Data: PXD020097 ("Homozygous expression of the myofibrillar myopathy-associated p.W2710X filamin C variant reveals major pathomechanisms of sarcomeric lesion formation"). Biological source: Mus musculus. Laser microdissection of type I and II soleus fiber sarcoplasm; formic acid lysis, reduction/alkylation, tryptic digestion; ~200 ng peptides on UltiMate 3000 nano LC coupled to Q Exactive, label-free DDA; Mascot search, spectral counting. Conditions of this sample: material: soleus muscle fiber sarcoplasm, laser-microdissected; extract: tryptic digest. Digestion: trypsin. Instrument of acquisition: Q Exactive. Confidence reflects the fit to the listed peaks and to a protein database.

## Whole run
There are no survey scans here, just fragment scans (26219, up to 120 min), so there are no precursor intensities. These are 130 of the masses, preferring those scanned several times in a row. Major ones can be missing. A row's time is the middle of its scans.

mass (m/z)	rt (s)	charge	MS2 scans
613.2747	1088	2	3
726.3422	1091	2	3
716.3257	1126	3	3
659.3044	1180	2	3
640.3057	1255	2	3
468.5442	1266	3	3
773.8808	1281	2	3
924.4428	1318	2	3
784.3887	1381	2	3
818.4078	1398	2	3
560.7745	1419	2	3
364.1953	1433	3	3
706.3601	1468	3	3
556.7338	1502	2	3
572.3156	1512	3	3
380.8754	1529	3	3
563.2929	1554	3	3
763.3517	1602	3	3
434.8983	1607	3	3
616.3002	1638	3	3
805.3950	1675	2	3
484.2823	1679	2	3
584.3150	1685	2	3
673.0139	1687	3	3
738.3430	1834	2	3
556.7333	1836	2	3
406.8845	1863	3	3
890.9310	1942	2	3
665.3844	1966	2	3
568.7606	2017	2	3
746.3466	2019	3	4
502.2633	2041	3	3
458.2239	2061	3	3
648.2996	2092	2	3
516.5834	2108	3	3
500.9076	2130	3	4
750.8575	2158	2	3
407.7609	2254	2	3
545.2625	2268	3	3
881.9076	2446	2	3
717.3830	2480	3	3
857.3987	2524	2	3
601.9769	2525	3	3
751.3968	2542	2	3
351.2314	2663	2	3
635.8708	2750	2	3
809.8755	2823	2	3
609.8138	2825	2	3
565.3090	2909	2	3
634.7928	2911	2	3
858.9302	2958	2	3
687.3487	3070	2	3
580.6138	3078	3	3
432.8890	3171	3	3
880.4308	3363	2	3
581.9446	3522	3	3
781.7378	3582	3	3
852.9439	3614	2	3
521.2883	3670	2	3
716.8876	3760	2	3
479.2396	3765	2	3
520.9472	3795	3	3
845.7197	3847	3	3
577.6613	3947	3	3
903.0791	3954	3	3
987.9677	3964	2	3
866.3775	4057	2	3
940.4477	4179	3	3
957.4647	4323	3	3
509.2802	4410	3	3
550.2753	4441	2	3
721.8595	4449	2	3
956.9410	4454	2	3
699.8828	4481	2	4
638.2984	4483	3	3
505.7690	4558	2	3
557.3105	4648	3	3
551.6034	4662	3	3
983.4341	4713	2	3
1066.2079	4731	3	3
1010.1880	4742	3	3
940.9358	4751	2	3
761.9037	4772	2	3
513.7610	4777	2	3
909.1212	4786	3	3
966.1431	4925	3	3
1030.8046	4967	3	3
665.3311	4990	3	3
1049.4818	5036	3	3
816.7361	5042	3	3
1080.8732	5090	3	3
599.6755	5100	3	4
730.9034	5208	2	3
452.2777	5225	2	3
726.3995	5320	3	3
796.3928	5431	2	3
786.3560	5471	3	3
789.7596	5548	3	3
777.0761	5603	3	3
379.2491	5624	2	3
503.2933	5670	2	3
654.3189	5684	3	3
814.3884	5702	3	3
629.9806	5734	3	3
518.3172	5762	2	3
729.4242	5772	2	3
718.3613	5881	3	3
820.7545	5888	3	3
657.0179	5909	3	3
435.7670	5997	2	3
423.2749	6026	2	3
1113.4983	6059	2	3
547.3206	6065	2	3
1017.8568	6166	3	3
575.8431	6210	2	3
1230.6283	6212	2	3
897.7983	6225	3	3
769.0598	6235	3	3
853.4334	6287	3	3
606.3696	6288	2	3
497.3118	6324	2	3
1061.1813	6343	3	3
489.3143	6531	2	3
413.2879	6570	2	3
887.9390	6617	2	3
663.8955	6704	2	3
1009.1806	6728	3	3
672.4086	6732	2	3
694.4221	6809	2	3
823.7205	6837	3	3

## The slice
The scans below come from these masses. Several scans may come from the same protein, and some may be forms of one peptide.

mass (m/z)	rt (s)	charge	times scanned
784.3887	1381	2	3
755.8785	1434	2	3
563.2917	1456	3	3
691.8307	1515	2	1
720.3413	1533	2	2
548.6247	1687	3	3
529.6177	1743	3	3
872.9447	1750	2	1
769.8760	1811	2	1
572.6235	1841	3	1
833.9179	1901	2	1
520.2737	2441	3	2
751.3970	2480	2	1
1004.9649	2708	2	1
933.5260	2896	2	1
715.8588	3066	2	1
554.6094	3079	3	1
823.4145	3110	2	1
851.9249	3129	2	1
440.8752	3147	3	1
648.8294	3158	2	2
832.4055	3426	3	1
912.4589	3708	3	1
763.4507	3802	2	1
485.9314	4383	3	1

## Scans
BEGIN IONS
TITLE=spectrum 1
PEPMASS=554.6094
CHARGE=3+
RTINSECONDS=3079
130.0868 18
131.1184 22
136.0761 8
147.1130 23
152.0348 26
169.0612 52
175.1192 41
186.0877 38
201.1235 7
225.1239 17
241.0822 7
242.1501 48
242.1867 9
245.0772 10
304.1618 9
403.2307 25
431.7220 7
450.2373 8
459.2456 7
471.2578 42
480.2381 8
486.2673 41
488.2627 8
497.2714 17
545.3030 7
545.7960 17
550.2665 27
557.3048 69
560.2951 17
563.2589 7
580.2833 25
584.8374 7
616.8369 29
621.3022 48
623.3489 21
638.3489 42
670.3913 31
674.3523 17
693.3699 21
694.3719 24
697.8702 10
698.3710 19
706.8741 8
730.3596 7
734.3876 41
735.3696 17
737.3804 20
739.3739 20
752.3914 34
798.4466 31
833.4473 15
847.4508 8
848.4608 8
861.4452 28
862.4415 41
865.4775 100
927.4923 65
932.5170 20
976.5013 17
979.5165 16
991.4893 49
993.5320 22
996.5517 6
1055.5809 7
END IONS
Fragment annotation: 557.3048: y_5-CH4SO | 927.4923: y_8-CH4SO | 169.0612: b_2-NH3 | 991.4893: y_8 | 621.3022: y_5 | 175.1192: y_1 | 862.4415: y_7 | 486.2673: y_4-CH4SO | 734.3876: y_6 | 186.0877: b_2 | 798.4466: y_7-CH4SO | 670.3913: y_6-CH4SO | 616.8369: y_10++ | 550.2665: y_4 | 403.2307: y_3 | 674.3523: y_11++ | 560.2951: y_9++ | 304.1618: y_2 | 431.7220: y_7++ | 584.8374: y_10-CH4SO++ | 730.3596: y_12-NH3++ | 1055.5809: y_9-CH4SO
Candidates: {"GQEDLKEQLAM(+15.99)VER": "very strong"}
From: Myosin-2 (Myh2, G3UW82) (or a close relative)

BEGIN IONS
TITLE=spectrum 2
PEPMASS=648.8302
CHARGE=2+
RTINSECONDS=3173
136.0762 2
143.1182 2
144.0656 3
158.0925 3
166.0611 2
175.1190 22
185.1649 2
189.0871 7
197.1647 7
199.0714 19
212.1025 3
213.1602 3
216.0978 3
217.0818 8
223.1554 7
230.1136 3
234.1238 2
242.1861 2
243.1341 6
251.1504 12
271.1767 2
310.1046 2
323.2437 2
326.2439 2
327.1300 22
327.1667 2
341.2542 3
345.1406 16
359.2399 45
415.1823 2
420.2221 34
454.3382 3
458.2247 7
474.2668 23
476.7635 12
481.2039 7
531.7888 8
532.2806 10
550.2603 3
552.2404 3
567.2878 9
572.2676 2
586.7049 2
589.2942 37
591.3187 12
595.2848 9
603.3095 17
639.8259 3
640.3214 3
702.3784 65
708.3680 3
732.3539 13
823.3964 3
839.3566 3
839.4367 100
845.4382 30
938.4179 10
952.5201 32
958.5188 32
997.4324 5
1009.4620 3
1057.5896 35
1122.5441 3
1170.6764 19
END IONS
Fragment annotation: 839.4367: y_7 | 702.3784: y_6 | 359.2399: y_3 | 589.2942: y_5 | 420.2221: y_7++ | 952.5201: y_8 | 474.2668: y_4 | 327.1300: b_3-H2O | 175.1190: y_1 | 199.0714: b_2-H2O | 345.1406: b_3 | 591.3187: y_10++ | 251.1504: internal LH | 476.7635: y_8++ | 532.2806: y_9-NH3++ | 938.4179: b_8 | 567.2878: a_5 | 595.2848: b_5 | 531.7888: y_9-H2O++ | 217.0818: b_2 | 458.2247: b_4 | 223.1554: internal LH-CO | 189.0871: a_2 | 481.2039: internal HLDD | 1009.4620: b_9 | 212.1025: internal TQ-H2O | 708.3680: b_6 | 640.3214: prec-NH3++ | 639.8259: prec-H2O++ | 230.1136: internal TQ | 1122.5441: b_10 | 158.0925: y_1-NH3 | 823.3964: b_7 | 271.1767: y_2-NH3 | 572.2676: y_5-NH3 | 415.1823: internal LDDA
Candidates: {"DTQLHLDDALR": "very strong"}
From: Myosin-2 (Myh2, G3UW82) (or a close relative)

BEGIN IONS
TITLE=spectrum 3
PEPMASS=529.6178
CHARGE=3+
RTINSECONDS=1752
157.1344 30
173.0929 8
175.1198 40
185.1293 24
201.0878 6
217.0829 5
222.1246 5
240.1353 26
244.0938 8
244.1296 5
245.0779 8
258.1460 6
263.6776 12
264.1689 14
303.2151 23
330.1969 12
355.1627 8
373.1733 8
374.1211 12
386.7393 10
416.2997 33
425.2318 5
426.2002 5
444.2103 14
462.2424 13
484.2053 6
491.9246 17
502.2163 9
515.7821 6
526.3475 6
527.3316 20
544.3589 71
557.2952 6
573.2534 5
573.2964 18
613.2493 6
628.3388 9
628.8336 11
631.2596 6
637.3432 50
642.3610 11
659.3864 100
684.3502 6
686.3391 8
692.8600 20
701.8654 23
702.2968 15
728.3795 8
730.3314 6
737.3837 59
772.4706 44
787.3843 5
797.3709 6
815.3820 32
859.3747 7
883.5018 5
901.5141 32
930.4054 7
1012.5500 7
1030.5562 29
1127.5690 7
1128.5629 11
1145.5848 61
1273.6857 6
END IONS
Fragment annotation: 659.3864: y_5 | 544.3589: y_4 | 1145.5848: y_9 | 737.3837: y_12++ | 637.3432: y_10++ | 772.4706: y_6 | 175.1198: y_1 | 416.2997: y_3 | 901.5141: y_7 | 815.3820: b_7 | 157.1344: a_2 | 1030.5562: y_8 | 240.1353: internal EK-H2O | 185.1293: b_2 | 303.2151: y_2 | 701.8654: y_11++ | 527.3316: y_4-NH3 | 692.8600: y_11-H2O++ | 573.2964: y_9++ | 491.9246: y_12+++ | 264.1689: y_4-NH3++ | 444.2103: internal AEKD | 374.1211: internal DEE | 330.1969: y_5++ | 628.8336: y_10-NH3++ | 1128.5629: y_9-NH3 | 642.3610: y_5-NH3 | 386.7393: y_6++ | 628.3388: y_10-H2O++ | 502.2163: internal EKDE | 355.1627: internal EKD-H2O | 173.0929: internal AE-CO | 245.0779: internal DE | 244.0938: internal DQ | 686.3391: b_6 | 373.1733: internal EKD | 728.3795: y_12-H2O++ | 1127.5690: y_9-H2O | 1012.5500: y_8-H2O | 1273.6857: y_10 | 526.3475: y_4-H2O | 557.2952: b_5 | 797.3709: b_7-H2O | 258.1460: internal EK | 201.0878: internal AE | 515.7821: y_8++ | 244.1296: internal KD | 425.2318: y_10+++ | 787.3843: a_7 | 883.5018: y_7-H2O | 217.0829: internal DE-CO
Candidates: {"IAEKDEEIDQLKR": "very strong"}
From: Myosin-2 (Myh2, G3UW82) (or a close relative)

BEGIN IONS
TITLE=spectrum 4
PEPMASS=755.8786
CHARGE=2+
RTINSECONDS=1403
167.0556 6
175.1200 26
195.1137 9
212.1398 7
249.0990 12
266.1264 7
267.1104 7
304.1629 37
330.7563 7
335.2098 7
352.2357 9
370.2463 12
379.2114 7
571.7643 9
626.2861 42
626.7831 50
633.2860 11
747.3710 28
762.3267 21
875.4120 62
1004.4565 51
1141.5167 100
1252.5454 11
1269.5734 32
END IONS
Fragment annotation: 1141.5167: y_9 | 875.4120: y_7 | 1004.4565: y_8 | 626.7831: y_10-NH3++ | 626.2861: y_10-H2O++ | 304.1629: y_2 | 1269.5734: y_10 | 747.3710: prec-NH3++ | 175.1200: y_1 | 762.3267: y_6 | 370.2463: b_3 | 249.0990: internal HE-H2O | 1252.5454: y_10-NH3 | 633.2860: y_5 | 352.2357: b_3-H2O | 266.1264: internal QH | 379.2114: internal IQH | 267.1104: internal HE
Candidates: {"KIQHELEEAEER": "weak", "KLQHELEEAEER": "weak"}
From: Myosin-2 (Myh2, G3UW82) (or a close relative)

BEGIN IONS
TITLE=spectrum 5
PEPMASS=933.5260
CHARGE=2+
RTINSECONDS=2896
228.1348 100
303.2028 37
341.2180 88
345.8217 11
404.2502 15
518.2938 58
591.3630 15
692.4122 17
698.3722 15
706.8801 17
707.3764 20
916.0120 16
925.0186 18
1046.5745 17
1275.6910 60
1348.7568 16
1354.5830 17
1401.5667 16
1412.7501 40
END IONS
Fragment annotation: 228.1348: b_2 | 341.2180: b_3 | 1275.6910: y_11 | 518.2938: y_4 | 1412.7501: y_12 | 303.2028: y_2 | 707.3764: y_12++ iso1 | 925.0186: prec-NH3++ | 706.8801: y_12++ | 1046.5745: y_9 | 692.4122: b_6 | 1348.7568: b_12 | 404.2502: y_3 | 698.3722: y_12-NH3++ | 591.3630: b_5
Candidates: {"VQLLHTQNTSLINTK(+27.99)K": "strong"}
From: Myosin-2 (Myh2, G3UW82) (or a close relative)

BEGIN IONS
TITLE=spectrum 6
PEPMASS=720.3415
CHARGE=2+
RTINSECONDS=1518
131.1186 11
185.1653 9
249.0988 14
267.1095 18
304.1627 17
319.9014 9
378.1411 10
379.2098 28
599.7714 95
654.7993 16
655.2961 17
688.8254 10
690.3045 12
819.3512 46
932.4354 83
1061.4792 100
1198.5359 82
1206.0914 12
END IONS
Fragment annotation: 1061.4792: y_8 | 599.7714: y_9++ | 932.4354: y_7 | 1198.5359: y_9 | 819.3512: y_6 | 379.2098: b_3 | 267.1095: internal HE | 304.1627: y_2 | 655.2961: y_10-H2O++ iso1 | 654.7993: y_10-H2O++ | 249.0988: internal HE-H2O | 690.3045: y_5
Candidates: {"IQHELEEAE(+57.02)ER": "very weak", "IQHELEE(+57.02)AEER": "very weak", "LQHELEE(+57.02)AEER": "very weak"}
From: Myosin-2 (Myh2, G3UW82) (or a close relative), if the peptide is right

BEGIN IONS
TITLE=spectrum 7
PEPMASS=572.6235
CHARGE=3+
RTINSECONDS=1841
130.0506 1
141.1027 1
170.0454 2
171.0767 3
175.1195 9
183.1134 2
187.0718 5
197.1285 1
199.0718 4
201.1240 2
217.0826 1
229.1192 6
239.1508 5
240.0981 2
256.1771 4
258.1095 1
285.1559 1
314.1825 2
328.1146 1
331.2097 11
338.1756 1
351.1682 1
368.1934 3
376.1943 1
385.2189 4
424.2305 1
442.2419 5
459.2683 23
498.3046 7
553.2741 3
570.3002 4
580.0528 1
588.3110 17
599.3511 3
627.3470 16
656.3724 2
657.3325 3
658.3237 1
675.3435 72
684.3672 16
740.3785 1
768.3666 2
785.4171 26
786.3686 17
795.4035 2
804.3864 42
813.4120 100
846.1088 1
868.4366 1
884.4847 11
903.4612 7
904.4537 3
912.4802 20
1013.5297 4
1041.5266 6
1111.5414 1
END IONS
Fragment annotation: 813.4120: b_7 | 675.3435: y_5 | 804.3864: y_6 | 785.4171: a_7 | 459.2683: y_3 | 912.4802: b_8 | 786.3686: y_6-H2O | 588.3110: y_4 | 684.3672: b_6 | 627.3470: b_5 | 331.2097: y_2 | 884.4847: a_8 | 175.1195: y_1 | 498.3046: b_4 | 903.4612: y_7 | 229.1192: internal EV | 1041.5266: b_9 | 442.2419: y_3-NH3 | 187.0718: internal EG | 239.1508: b_2-NH3 | 199.0718: internal ES-H2O | 1013.5297: a_9 | 570.3002: y_4-H2O | 256.1771: b_2 | 385.2189: b_3 | 368.1934: b_3-NH3 | 657.3325: y_5-H2O | 599.3511: a_5 | 656.3724: a_6 | 201.1240: internal EV-CO | 795.4035: b_7-H2O | 240.0981: internal EQ-H2O | 217.0826: internal ES | 258.1095: internal EQ | 338.1756: y_5++ | 285.1559: internal QK(+27.99)
Candidates: {"VRELEGEVESEQK(+27.99)R": "strong"}
From: Myosin-2 (Myh2, G3UW82)

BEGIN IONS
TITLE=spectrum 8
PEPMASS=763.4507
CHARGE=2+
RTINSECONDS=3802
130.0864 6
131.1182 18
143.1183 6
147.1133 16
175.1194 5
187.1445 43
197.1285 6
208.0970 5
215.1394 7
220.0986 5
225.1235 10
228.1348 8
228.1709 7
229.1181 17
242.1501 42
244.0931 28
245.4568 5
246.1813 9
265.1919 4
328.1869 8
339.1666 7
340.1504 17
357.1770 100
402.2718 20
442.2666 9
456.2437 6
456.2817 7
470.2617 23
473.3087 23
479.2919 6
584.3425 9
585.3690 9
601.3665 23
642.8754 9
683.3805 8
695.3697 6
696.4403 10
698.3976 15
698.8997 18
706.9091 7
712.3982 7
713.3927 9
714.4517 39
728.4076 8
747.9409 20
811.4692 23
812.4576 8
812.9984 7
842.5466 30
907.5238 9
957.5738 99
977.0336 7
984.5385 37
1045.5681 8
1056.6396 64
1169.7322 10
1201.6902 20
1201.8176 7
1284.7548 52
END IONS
Fragment annotation: 357.1770: b_3 | 957.5738: y_8 | 1056.6396: y_9 | 1284.7548: y_11 | 242.1501: b_2 | 714.4517: y_6 | 842.5466: y_7 | 244.0931: internal QD | 601.3665: y_5 | 470.2617: b_4 | 473.3087: y_4 | 402.2718: y_3 | 698.8997: y_12-NH3++ iso1 | 229.1181: internal DL | 340.1504: b_3-NH3 | 147.1133: y_1 | 698.3976: y_12-NH3++ | 1169.7322: y_10 | 225.1235: b_2-NH3 | 642.8754: y_11++ | 442.2666: a_4 | 584.3425: y_5-NH3 | 246.1813: y_2 | 907.5238: b_8-H2O | 585.3690: y_10++ | 228.1348: internal AK(+27.99) | 328.1869: internal DLV | 812.4576: b_7 | 456.2817: y_4-NH3 | 228.1709: y_2-H2O | 339.1666: b_3-H2O | 706.9091: y_12++ | 456.2437: internal QDLV | 479.2919: y_8++ | 130.0864: y_1-NH3
Candidates: {"LQDLVDKLQAK(+27.99)VK": "strong"}
From: Myosin-2 (Myh2, G3UW82) (or a close relative)

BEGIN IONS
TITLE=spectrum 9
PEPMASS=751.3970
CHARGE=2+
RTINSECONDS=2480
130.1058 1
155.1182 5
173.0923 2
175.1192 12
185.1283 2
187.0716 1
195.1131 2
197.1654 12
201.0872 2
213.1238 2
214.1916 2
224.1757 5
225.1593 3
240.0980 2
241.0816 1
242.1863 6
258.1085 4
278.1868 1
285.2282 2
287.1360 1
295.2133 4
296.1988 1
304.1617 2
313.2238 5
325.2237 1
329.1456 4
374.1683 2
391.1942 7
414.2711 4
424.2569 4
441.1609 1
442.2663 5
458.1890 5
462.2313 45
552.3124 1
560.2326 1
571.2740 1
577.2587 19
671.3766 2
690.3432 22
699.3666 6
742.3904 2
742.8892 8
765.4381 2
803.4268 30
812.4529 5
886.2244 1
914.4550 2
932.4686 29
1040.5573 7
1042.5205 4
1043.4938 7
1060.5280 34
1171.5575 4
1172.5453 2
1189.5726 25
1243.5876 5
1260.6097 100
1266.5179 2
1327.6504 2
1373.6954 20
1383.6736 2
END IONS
Fragment annotation: 1260.6097: y_11 | 462.2313: y_4 | 1060.5280: y_9 | 803.4268: y_7 | 932.4686: y_8 | 1189.5726: y_10 | 690.3432: y_6 | 1373.6954: y_12 | 577.2587: y_5 | 175.1192: y_1 | 742.8892: prec-NH3++ | 1043.4938: y_9-NH3 | 391.1942: y_3 | 1040.5573: b_9 | 242.1863: b_2 | 699.3666: b_6 | 313.2238: b_3 | 812.4529: b_7 | 458.1890: internal AEQE | 442.2663: b_4 | 224.1757: b_2-H2O | 1243.5876: y_11-NH3 | 1171.5575: y_10-H2O | 414.2711: a_4 | 329.1456: internal AEQ | 295.2133: b_3-H2O | 258.1085: internal EQ | 1042.5205: y_9-H2O | 424.2569: b_4-H2O | 225.1593: b_2-NH3 | 240.0980: internal EQ-H2O | 742.3904: prec-H2O++ | 201.0872: internal AE | 285.2282: a_3 | 1172.5453: y_10-NH3 | 185.1283: internal IA | 374.1683: y_3-NH3 | 173.0923: internal AE-CO | 304.1617: y_2 | 671.3766: a_6 | 214.1916: a_2 | 914.4550: y_8-H2O | 287.1360: y_2-NH3 | 552.3124: b_5-H2O | 560.2326: y_5-NH3 | 296.1988: b_3-NH3 | 187.0716: internal DA
Candidates: {"KIAEQELLDASER": "very strong"}
From: Myosin-2 (Myh2, G3UW82) (or a close relative)

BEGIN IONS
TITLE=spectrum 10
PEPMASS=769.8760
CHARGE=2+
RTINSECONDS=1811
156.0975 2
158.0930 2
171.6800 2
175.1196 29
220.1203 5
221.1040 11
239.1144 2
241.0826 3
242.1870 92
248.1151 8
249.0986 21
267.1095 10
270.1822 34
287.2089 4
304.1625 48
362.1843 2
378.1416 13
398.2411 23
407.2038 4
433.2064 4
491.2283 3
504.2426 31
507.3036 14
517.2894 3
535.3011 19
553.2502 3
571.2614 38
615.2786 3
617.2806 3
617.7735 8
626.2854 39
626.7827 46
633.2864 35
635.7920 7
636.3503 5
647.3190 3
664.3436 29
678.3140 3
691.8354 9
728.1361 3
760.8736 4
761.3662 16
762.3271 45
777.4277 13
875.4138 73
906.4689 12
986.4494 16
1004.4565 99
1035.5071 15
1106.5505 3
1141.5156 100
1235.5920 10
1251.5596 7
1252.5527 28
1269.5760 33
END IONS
Fragment annotation: 1141.5156: y_9 | 1004.4565: y_8 | 242.1870: a_2 | 875.4138: y_7 | 304.1625: y_2 | 626.7827: y_10-NH3++ | 762.3271: y_6 | 626.2854: y_10-H2O++ | 571.2614: y_9++ | 633.2864: y_5 | 270.1822: b_2 | 1269.5760: y_10 | 504.2426: y_4 | 175.1196: y_1 | 664.3436: b_5 | 1252.5527: y_10-NH3 | 398.2411: b_3 | 249.0986: internal HE-H2O | 535.3011: b_4 | 761.3662: prec-NH3++ | 986.4494: y_8-H2O | 1035.5071: b_8 | 507.3036: a_4 | 777.4277: b_6 | 906.4689: b_7 | 267.1095: internal HE | 1235.5920: b_10 | 691.8354: y_11++ | 1251.5596: y_10-H2O | 636.3503: a_5 | 433.2064: y_3 | 760.8736: prec-H2O++ | 1106.5505: b_9 | 615.2786: y_5-H2O | 647.3190: b_5-NH3 | 517.2894: b_4-H2O | 239.1144: internal HE-CO | 158.0930: y_1-NH3
Candidates: {"K(+27.99)IQHELEEAEER": "moderate", "(+27.99)-KIQHELEEAEER": "very weak", "(+27.99)-KLQHELEEAEER": "very weak"}
From: Myosin-2 (Myh2, G3UW82) (or a close relative)

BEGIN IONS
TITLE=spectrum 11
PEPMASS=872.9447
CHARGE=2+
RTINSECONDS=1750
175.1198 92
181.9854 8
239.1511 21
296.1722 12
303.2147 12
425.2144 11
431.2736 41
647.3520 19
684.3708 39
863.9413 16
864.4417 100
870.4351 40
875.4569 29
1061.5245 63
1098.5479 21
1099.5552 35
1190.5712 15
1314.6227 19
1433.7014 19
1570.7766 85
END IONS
Fragment annotation: 864.4417: prec-NH3++ | 175.1198: y_1 | 1570.7766: b_13 | 1061.5245: y_9 | 431.2736: y_3 | 870.4351: b_7 | 684.3708: b_5 | 875.4569: y_7 | 1098.5479: b_9 | 1314.6227: b_11 | 647.3520: y_5 | 863.9413: prec-H2O++ | 1190.5712: y_10 | 303.2147: y_2 | 296.1722: b_2-NH3 | 425.2144: b_3-NH3
Candidates: {"(+57.02)-VRELEGEVESEQKR": "moderate", "VRE(+57.02)LEGEVESEQKR": "very weak"}
From: Myosin-2 (Myh2, G3UW82), if the peptide is right

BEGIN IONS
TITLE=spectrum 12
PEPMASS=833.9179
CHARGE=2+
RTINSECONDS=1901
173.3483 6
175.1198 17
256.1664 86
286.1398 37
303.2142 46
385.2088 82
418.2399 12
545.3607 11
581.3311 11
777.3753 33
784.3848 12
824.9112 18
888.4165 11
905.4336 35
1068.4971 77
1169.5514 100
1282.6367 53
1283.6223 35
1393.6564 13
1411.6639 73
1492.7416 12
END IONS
Fragment annotation: 1169.5514: y_9 | 256.1664: b_2 | 385.2088: b_3 | 1068.4971: y_8 | 1411.6639: y_11 | 1282.6367: y_10 | 303.2142: y_2 | 286.1398: internal K(+27.99)E | 905.4336: y_7 | 777.3753: y_6 | 824.9112: prec-H2O++ | 1393.6564: y_11-H2O | 784.3848: y_12++ | 418.2399: y_3 | 581.3311: b_5-H2O
Candidates: {"VK(+27.99)ELTYQTEEDRK": "strong"}
From: Myosin-2 (Myh2, G3UW82) (or a close relative)

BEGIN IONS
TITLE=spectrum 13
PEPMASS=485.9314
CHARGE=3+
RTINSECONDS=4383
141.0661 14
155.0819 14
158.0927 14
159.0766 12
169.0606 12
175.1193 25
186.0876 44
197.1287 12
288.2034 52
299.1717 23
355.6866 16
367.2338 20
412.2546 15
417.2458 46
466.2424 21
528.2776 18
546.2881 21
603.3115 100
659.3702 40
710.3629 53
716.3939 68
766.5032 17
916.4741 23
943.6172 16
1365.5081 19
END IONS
Fragment annotation: 288.2034: y_2 | 417.2458: y_3 | 186.0876: b_2 | 659.3702: y_5 | 175.1193: y_1 | 916.4741: y_7 | 299.1717: b_3 | 546.2881: y_4 | 528.2776: y_4-H2O | 412.2546: b_4 | 158.0927: a_2 | 169.0606: b_2-NH3
Candidates: {"ANLLQAE(+57.02)IEELR": "weak", "ANLLQAEIE(+57.02)ELR": "very weak"}
From: Myosin-2 (Myh2, G3UW82) (or a close relative), if the peptide is right

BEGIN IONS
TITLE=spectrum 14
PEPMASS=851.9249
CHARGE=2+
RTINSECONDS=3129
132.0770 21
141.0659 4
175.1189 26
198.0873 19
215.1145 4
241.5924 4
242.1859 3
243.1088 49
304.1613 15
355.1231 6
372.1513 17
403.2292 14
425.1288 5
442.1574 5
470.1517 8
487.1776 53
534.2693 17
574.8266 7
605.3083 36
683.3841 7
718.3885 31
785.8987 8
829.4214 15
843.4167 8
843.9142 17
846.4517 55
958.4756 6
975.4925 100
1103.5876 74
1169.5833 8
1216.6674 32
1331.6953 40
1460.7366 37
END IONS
Compared with scan 1, this peptide measures about 41.03 Da heavier. Recurring here: scan 1's y_1, y_2 and y_3.
Fragment annotation: 975.4925: y_8 | 1103.5876: y_9 | 846.4517: y_7 | 487.1776: b_4 | 243.1088: b_2 | 1331.6953: y_11 | 1460.7366: y_12 | 605.3083: y_5 | 1216.6674: y_10 | 718.3885: y_6 | 175.1189: y_1 | 534.2693: y_4 | 372.1513: b_3 | 304.1613: y_2 | 829.4214: y_7-NH3 | 403.2292: y_3 | 470.1517: b_4-NH3 | 785.8987: y_13-H2O++ | 1169.5833: b_10 | 843.4167: prec-NH3++ | 355.1231: b_3-NH3 | 215.1145: a_2 | 242.1859: internal LK
Candidates: {"(+57.02)-GQEDLKEQLAMVER": "moderate"}
From: Myosin-2 (Myh2, G3UW82) (or a close relative), if the peptide is right

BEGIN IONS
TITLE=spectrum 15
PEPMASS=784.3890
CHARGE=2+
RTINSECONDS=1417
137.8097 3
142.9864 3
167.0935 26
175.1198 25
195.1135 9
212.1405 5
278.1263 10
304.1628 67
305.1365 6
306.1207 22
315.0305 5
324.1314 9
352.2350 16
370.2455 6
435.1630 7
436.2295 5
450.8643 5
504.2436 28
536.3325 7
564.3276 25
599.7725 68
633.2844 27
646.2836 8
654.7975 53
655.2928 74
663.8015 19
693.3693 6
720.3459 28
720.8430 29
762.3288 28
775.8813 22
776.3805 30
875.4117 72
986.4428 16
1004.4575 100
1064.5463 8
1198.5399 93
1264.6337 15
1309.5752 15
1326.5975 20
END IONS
Fragment annotation: 1004.4575: y_8 | 1198.5399: y_9 | 655.2928: y_10-NH3++ | 875.4117: y_7 | 599.7725: y_9++ | 304.1628: y_2 | 654.7975: y_10-H2O++ | 776.3805: prec-NH3++ iso1 | 720.8430: y_11++ iso1 | 720.3459: y_11++ | 504.2436: y_4 | 762.3288: y_6 | 633.2844: y_5 | 564.3276: b_4 | 175.1198: y_1 | 775.8813: prec-NH3++ | 306.1207: internal H(+57.02)E-H2O | 1326.5975: y_10 | 663.8015: y_10++ | 986.4428: y_8-H2O | 352.2350: b_3-H2O | 1309.5752: y_10-NH3 | 324.1314: internal H(+57.02)E | 1064.5463: b_8 | 536.3325: a_4 | 370.2455: b_3 | 693.3693: b_5 | 436.2295: internal IQH(+57.02)
Candidates: {"KIQH(+57.02)ELEEAEER": "weak", "KLQH(+57.02)ELEEAEER": "weak"}
From: Myosin-2 (Myh2, G3UW82) (or a close relative)

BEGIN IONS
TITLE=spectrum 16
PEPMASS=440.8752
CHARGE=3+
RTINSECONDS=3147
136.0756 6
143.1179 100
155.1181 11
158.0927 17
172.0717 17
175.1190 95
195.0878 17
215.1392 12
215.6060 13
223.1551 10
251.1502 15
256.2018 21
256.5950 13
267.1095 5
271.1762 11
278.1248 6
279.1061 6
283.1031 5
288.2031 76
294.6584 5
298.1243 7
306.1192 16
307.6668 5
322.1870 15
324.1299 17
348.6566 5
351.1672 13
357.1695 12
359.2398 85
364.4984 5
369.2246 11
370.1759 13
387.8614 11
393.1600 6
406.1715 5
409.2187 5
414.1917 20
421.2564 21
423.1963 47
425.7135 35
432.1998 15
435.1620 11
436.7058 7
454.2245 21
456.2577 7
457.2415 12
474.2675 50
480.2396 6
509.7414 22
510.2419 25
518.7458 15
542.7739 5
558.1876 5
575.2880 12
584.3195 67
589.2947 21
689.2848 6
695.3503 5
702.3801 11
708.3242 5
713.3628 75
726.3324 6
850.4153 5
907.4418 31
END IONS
Relative to scan 2, the neutral mass is about 23.96 Da heavier. Shared peaks include that scan's y_1, y_3 and y_4. Shifted by that mass, divided by the ion's charge: scan 2's y_6 to 726.3324, y_7++ to 432.1998.
Fragment annotation: 175.1190: y_1 | 359.2398: y_3 | 288.2031: y_2 | 474.2675: y_4 | 423.1963: y_7-H2O++ | 158.0927: y_1-NH3 | 432.1998: y_7++ | 457.2415: y_4-NH3 | 271.1762: y_2-NH3 | 298.1243: y_5-H2O++ | 456.2577: y_4-H2O | 726.3324: y_6 | 708.3242: y_6-H2O
Candidates: {"DTQLHLDDALR with an aluminium ion in place of three protons (+23.958 Da) (unlocalised)": "strong"}
From: Myosin-2 (Myh2, G3UW82) (or a close relative)

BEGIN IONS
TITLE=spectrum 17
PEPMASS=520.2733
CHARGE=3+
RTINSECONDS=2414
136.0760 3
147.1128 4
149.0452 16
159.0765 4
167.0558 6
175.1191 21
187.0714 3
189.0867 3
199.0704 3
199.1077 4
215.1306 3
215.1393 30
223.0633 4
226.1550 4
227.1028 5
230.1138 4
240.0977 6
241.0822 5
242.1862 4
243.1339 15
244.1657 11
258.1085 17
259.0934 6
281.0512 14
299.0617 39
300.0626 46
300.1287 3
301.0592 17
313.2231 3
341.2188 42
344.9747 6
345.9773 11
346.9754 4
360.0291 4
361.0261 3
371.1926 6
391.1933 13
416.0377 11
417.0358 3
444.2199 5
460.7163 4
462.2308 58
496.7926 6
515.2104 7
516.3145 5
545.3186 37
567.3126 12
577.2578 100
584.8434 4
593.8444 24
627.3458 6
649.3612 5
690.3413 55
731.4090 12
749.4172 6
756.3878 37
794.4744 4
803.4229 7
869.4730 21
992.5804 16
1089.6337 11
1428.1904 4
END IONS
Relative to scan 9, this peptide measures about 57.02 Da heavier. The peaks in common include that scan's b_2, b_3, y_1, y_3, y_4, y_5, y_6 and y_7. Shifted by that mass: that scan's b_6 to 756.3878, b_7 to 869.4730.
Fragment annotation: 577.2578: y_5 | 462.2308: y_4 | 690.3413: y_6 | 756.3878: b_6 | 175.1191: y_1 | 869.4730: b_7 | 391.1933: y_3 | 803.4229: y_7 | 515.2104: internal AE(+57.02)QE | 627.3458: b_5 | 371.1926: internal IAE(+57.02) | 444.2199: y_4-H2O | 242.1862: b_2 | 313.2231: b_3
Candidates: {"KIAE(+57.02)QELLDASER": "moderate"}
From: Myosin-2 (Myh2, G3UW82) (or a close relative), if the peptide is right

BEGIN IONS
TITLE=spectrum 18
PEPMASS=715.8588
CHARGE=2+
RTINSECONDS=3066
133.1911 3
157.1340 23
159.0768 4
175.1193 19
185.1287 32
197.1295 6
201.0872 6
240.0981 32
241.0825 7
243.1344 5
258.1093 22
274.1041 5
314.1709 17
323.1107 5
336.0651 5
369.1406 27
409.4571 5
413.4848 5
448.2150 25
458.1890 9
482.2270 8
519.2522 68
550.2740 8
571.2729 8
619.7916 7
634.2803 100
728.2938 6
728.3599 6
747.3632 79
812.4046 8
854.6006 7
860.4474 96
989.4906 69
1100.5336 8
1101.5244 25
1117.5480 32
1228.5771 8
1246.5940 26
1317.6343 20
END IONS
Fragment annotation: 634.2803: y_5 | 860.4474: y_7 | 747.3632: y_6 | 989.4906: y_8 | 519.2522: y_4 | 240.0981: internal EQ-H2O | 1117.5480: y_9 | 185.1287: b_2 | 1246.5940: y_10 | 448.2150: y_3 | 157.1340: a_2 | 258.1093: internal EQ | 1317.6343: y_11 | 175.1193: y_1 | 314.1709: b_3 | 458.1890: internal AEQE | 550.2740: y_9-H2O++ | 1228.5771: y_10-H2O | 571.2729: b_5 | 201.0872: internal AE | 243.1344: internal EL | 274.1041: internal SE(+57.02) | 159.0768: internal AS
Candidates: {"IAEQELLDASE(+57.02)R": "moderate"}
From: Myosin-2 (Myh2, G3UW82) (or a close relative), if the peptide is right

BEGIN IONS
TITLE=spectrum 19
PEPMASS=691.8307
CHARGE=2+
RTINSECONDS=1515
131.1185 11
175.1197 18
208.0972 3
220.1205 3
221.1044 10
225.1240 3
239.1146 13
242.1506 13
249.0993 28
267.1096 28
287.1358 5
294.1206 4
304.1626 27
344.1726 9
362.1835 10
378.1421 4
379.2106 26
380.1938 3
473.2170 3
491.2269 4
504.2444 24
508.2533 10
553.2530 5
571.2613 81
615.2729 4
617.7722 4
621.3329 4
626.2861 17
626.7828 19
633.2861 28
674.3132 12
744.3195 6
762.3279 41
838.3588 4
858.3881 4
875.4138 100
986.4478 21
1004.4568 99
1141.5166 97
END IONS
Fragment annotation: 875.4138: y_7 | 1004.4568: y_8 | 1141.5166: y_9 | 571.2613: y_9++ | 762.3279: y_6 | 267.1096: internal HE | 633.2861: y_5 | 249.0993: internal HE-H2O | 304.1626: y_2 | 379.2106: b_3 | 504.2444: y_4 | 986.4478: y_8-H2O | 626.7828: y_10-NH3++ | 175.1197: y_1 | 626.2861: y_10-H2O++ | 239.1146: internal HE-CO | 242.1506: b_2 | 508.2533: b_4 | 362.1835: b_3-NH3 | 744.3195: y_6-H2O | 287.1358: y_2-NH3 | 615.2729: y_5-H2O | 858.3881: y_7-NH3 | 621.3329: b_5 | 491.2269: b_4-NH3 | 225.1240: b_2-NH3 | 380.1938: internal HEL
Candidates: {"IQHELEEAEER": "weak", "LQHELEEAEER": "weak"}
From: Myosin-2 (Myh2, G3UW82) (or a close relative)

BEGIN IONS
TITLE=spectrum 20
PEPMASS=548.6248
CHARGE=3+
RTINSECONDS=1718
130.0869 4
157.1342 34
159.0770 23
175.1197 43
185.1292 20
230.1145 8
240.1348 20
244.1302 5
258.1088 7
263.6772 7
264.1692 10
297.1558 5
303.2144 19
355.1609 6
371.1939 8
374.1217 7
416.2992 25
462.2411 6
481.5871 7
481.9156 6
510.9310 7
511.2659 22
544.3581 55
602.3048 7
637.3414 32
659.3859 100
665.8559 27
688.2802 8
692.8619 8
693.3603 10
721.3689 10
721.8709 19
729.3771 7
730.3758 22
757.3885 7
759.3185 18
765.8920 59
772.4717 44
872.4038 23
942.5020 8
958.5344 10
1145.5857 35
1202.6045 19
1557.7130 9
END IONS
Fragment annotation: 659.3859: y_5 | 765.8920: y_12++ | 544.3581: y_4 | 772.4717: y_6 | 175.1197: y_1 | 157.1342: a_2 | 665.8559: y_10++ | 416.2992: y_3 | 872.4038: b_7 | 730.3758: y_11++ | 185.1292: b_2 | 303.2144: y_2 | 1202.6045: y_9 | 958.5344: y_7 | 721.3689: y_11-H2O++ | 264.1692: y_4-NH3++ | 757.3885: y_12-NH3++ | 510.9310: y_12+++ | 244.1302: internal KD
Candidates: {"IAEKDEE(+57.02)IDQLKR": "weak", "IAE(+57.02)KDEEIDQLKR": "very weak"}
From: Myosin-2 (Myh2, G3UW82) (or a close relative), if the peptide is right

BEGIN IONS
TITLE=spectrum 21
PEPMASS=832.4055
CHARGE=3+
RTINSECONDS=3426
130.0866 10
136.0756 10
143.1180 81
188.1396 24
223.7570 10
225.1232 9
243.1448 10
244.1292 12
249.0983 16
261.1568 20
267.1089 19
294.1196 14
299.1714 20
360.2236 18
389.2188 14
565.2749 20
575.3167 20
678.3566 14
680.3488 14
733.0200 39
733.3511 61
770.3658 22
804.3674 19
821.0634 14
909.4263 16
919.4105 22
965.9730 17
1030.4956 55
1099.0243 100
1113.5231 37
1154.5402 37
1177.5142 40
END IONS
Fragment annotation: 1099.0243: y_19++ | 143.1180: a_1 | 733.3511: y_19+++ iso1 | 1030.4956: y_18++ | 733.0200: y_19+++ | 1154.5402: y_20-NH3++ | 919.4105: b_7-NH3 | 261.1568: y_2 | 575.3167: y_5 | 299.1714: b_2 | 565.2749: b_4 | 804.3674: b_13++ | 267.1089: internal HE | 360.2236: y_3 | 965.9730: y_17++ | 909.4263: y_16++ | 249.0983: internal HE-H2O | 680.3488: y_12++ | 678.3566: b_5 | 244.1292: y_2-NH3 | 243.1448: y_2-H2O | 130.0866: y_1-NH3
Candidates: {"(+57.02)-IQHELEEAEERADIAESQVNK": "very weak", "(+57.02)-LQHELEEAEERADIAESQVNK": "very weak"}
From: Myosin-2 (Myh2, G3UW82) (or a close relative), if the peptide is right

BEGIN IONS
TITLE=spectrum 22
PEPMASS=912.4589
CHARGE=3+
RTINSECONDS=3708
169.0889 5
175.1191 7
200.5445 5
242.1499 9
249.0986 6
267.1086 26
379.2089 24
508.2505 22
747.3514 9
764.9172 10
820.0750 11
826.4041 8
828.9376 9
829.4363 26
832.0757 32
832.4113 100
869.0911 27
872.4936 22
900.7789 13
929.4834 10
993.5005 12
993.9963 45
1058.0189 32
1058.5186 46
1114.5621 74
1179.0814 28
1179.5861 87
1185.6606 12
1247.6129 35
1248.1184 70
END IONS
Fragment annotation: 1114.5621: y_19++ | 1248.1184: y_21++ iso1 | 1058.5186: y_18++ iso1 | 1247.6129: y_21++ | 832.0757: y_21+++ | 1058.0189: y_18++ | 1179.0814: y_20++ | 267.1086: internal HE | 379.2089: b_3 | 508.2505: b_4 | 872.4936: y_7 | 1185.6606: y_10 | 993.5005: y_17++ | 242.1499: b_2 | 828.9376: y_14++ | 175.1191: y_1 | 249.0986: internal HE-H2O
Candidates: {"IQHELEEAEERADIAESQVNK(+27.99)LR": "very weak", "IQHELEEAEERADIAES(+27.99)QVNKLR": "very weak", "LQHELEEAEERADIAES(+27.99)QVNKLR": "very weak"}
From: Myosin-2 (Myh2, G3UW82) (or a close relative), if the peptide is right

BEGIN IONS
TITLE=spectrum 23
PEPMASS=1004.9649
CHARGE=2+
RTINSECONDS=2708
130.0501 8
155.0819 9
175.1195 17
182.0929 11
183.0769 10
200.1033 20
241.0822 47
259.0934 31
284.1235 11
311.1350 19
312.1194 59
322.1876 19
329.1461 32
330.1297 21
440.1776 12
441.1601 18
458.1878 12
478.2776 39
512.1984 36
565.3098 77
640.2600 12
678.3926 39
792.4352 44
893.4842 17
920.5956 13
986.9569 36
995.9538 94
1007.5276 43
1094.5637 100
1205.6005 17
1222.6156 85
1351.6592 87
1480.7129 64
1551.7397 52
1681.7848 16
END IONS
Fragment annotation: 1094.5637: y_9 | 995.9538: prec-H2O++ | 1351.6592: y_11 | 1222.6156: y_10 | 565.3098: y_4 | 1480.7129: y_12 | 312.1194: b_3-NH3 | 1551.7397: y_13 | 241.0822: internal EE-H2O | 792.4352: y_6 | 1007.5276: y_8 | 678.3926: y_5 | 478.2776: y_3 | 512.1984: b_5-NH3 | 329.1461: b_3 | 259.0934: internal EE | 330.1297: internal AEE | 200.1033: b_2 | 311.1350: b_3-H2O | 322.1876: y_2 | 441.1601: b_4-NH3 | 175.1195: y_1 | 893.4842: y_7 | 1205.6005: y_10-NH3 | 458.1878: b_4 | 640.2600: b_6-H2O | 440.1776: b_4-H2O | 182.0929: b_2-H2O | 183.0769: b_2-NH3
Candidates: {"QAEEAEEQSNTNLSK(+27.99)FR": "strong"}
From: Myosin-2 (Myh2, G3UW82)

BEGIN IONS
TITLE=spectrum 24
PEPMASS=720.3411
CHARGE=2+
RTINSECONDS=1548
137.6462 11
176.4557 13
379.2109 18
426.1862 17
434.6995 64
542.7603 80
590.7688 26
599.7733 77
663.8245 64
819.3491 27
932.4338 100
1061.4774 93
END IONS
Fragment annotation: 932.4338: y_7 | 1061.4774: y_8 | 599.7733: y_9++ | 819.3491: y_6 | 590.7688: y_9-H2O++ | 379.2109: b_3
Candidates: {"IQHELEEAEE(+57.02)R": "very weak", "IQHELEEAE(+57.02)ER": "very weak", "IQHELEE(+57.02)AEER": "very weak", "IQHELE(+57.02)EAEER": "very weak"}
From: Myosin-2 (Myh2, G3UW82) (or a close relative), if the peptide is right

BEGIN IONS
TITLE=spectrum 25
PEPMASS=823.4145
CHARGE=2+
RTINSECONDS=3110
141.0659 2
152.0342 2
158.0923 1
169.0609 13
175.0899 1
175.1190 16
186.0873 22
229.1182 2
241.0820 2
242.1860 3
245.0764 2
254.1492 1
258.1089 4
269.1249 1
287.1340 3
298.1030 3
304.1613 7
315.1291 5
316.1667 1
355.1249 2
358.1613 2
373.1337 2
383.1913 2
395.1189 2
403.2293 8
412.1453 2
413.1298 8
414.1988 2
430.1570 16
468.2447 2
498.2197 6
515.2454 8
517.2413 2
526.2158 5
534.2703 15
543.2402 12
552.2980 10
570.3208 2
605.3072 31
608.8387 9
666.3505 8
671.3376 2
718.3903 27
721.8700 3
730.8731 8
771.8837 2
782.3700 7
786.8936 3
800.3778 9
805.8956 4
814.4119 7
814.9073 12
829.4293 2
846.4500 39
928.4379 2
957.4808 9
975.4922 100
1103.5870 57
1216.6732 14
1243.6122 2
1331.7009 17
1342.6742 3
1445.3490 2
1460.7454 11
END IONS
Compared with scan 1, the neutral mass is about 15.99 Da lighter. The peaks in common include that scan's b_2, y_1, y_2 and y_3. Moved by the same mass: that scan's y_4 to 534.2703, y_5 to 605.3072, y_6 to 718.3903, y_7 to 846.4500, y_8 to 975.4922.
Fragment annotation: 975.4922: y_8 | 1103.5870: y_9 | 846.4500: y_7 | 605.3072: y_5 | 718.3903: y_6 | 186.0873: b_2 | 1331.7009: y_11 | 430.1570: b_4 | 175.1190: y_1 | 534.2703: y_4 | 1216.6732: y_10 | 169.0609: b_2-NH3 | 543.2402: b_5 | 814.9073: prec-NH3++ | 1460.7454: y_12 | 552.2980: y_9++ | 608.8387: y_10++ | 800.3778: b_7 | 957.4808: y_8-H2O | 515.2454: a_5 | 403.2293: y_3 | 666.3505: y_11++ | 413.1298: b_4-NH3 | 730.8731: y_12++ | 782.3700: b_7-H2O | 814.4119: prec-H2O++ | 304.1613: y_2 | 526.2158: b_5-NH3 | 315.1291: b_3 | 258.1089: internal QE | 298.1030: b_3-NH3 | 1342.6742: b_12 | 721.8700: y_12-H2O++ | 287.1340: a_3 | 242.1860: internal LK | 358.1613: internal EDL | 829.4293: y_7-NH3 | 671.3376: b_6 | 245.0764: internal ED | 355.1249: internal QED-H2O | 928.4379: b_8 | 229.1182: internal DL | 412.1453: b_4-H2O | 373.1337: internal QED | 517.2413: y_4-NH3 | 316.1667: internal LAM | 158.0923: a_2
Candidates: {"GQEDLKEQLAMVER": "very strong"}
From: Myosin-2 (Myh2, G3UW82) (or a close relative)

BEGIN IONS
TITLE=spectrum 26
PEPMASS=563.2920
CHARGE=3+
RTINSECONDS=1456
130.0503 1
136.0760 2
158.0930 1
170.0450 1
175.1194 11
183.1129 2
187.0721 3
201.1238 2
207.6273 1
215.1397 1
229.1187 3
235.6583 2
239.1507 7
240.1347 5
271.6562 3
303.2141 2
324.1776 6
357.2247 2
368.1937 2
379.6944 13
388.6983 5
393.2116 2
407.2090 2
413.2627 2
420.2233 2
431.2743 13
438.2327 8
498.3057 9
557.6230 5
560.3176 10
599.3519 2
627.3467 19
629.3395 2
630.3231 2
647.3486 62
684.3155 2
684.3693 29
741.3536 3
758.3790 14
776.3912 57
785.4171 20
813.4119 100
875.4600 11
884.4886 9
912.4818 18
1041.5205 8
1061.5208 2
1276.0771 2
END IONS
Compared with scan 7, this peptide measures about 27.99 Da lighter. Recurring here: scan 7's b_4, b_5, b_6, b_7, b_8, b_9 and y_1. Shifted by that mass, divided by the ion's charge: scan 7's y_2 to 303.2141, y_3 to 431.2743, y_4 to 560.3176, y_5 to 647.3486, y_5++ to 324.1776.
Fragment annotation: 813.4119: b_7 | 647.3486: y_5 | 776.3912: y_6 | 684.3693: b_6 | 785.4171: a_7 | 627.3467: b_5 | 912.4818: b_8 | 758.3790: y_6-H2O | 431.2743: y_3 | 379.6944: y_6-H2O++ | 875.4600: y_7 | 175.1194: y_1 | 560.3176: y_4 | 498.3057: b_4 | 884.4886: a_8 | 1041.5205: b_9 | 438.2327: y_7++ | 239.1507: b_2-NH3 | 324.1776: y_5++ | 557.6230: prec-NH3+++ | 388.6983: y_6++ | 187.0721: internal EG | 271.6562: y_4-H2O++ | 229.1187: internal EV | 407.2090: b_7++ | 630.3231: y_5-NH3 | 303.2141: y_2 | 629.3395: y_5-H2O | 1061.5208: y_9 | 599.3519: a_5 | 413.2627: y_3-H2O | 201.1238: internal EV-CO | 368.1937: b_3-NH3 | 357.2247: a_3 | 158.0930: y_1-NH3 | 207.6273: y_3-NH3++
Candidates: {"VRELEGEVESEQKR": "very strong"}
From: Myosin-2 (Myh2, G3UW82)

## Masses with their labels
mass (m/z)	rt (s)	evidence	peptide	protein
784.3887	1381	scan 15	KIQH(+57.02)ELEEAEER (I or L uncertain)	Myh2 (or a close relative)
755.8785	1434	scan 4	KIQHELEEAEER (I or L uncertain)	Myh2 (or a close relative)
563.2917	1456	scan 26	VRELEGEVESEQKR	Myh2
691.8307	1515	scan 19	IQHELEEAEER (I or L uncertain)	Myh2 (or a close relative)
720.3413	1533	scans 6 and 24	IQHELEEAE(+57.02)ER (only a guess)	Myh2 (or a close relative), if the peptide is right
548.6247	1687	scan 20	IAEKDEE(+57.02)IDQLKR (only a guess)	Myh2 (or a close relative), if the peptide is right
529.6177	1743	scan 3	IAEKDEEIDQLKR	Myh2 (or a close relative)
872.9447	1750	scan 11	(+57.02)-VRELEGEVESEQKR (uncertain)	Myh2, if the peptide is right
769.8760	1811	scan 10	K(+27.99)IQHELEEAEER (site uncertain)	Myh2 (or a close relative)
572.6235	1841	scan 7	VRELEGEVESEQK(+27.99)R	Myh2
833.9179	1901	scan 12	VK(+27.99)ELTYQTEEDRK	Myh2 (or a close relative)
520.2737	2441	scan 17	KIAE(+57.02)QELLDASER (uncertain)	Myh2 (or a close relative), if the peptide is right
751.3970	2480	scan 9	KIAEQELLDASER	Myh2 (or a close relative)
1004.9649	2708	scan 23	QAEEAEEQSNTNLSK(+27.99)FR	Myh2
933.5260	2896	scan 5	VQLLHTQNTSLINTK(+27.99)K	Myh2 (or a close relative)
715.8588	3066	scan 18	IAEQELLDASE(+57.02)R (uncertain)	Myh2 (or a close relative), if the peptide is right
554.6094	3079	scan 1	GQEDLKEQLAM(+15.99)VER	Myh2 (or a close relative)
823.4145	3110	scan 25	GQEDLKEQLAMVER	Myh2 (or a close relative)
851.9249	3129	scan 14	(+57.02)-GQEDLKEQLAMVER (uncertain)	Myh2 (or a close relative), if the peptide is right
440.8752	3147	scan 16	DTQLHLDDALR + an aluminium ion in place of three protons (+23.958 Da) (site open)	Myh2 (or a close relative)
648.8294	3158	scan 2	DTQLHLDDALR	Myh2 (or a close relative)
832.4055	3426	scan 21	(+57.02)-IQHELEEAEERADIAESQVNK (only a guess)	Myh2 (or a close relative), if the peptide is right
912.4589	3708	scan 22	IQHELEEAEERADIAESQVNK(+27.99)LR (only a guess)	Myh2 (or a close relative), if the peptide is right
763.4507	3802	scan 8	LQDLVDKLQAK(+27.99)VK	Myh2 (or a close relative)
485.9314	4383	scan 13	ANLLQAE(+57.02)IEELR (uncertain)	Myh2 (or a close relative), if the peptide is right

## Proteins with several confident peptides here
- Scans 1, 2, 3, 4, 5, 7, 8, 9, 10, 12, 15, 16, 19, 23, 25 and 26: 11 peptides of Myosin-2 (Myh2, G3UW82). These scans cover residues 1583-1595, 1659-1683, 1707-1735, 1826-1839, 1854-1866, 1871-1883 and 1888-1916 of its 1942 residues. 9 of the peptides could also come from a close relative. Scans 6, 11, 13, 14, 17, 18, 20, 21, 22 and 24 may belong here too.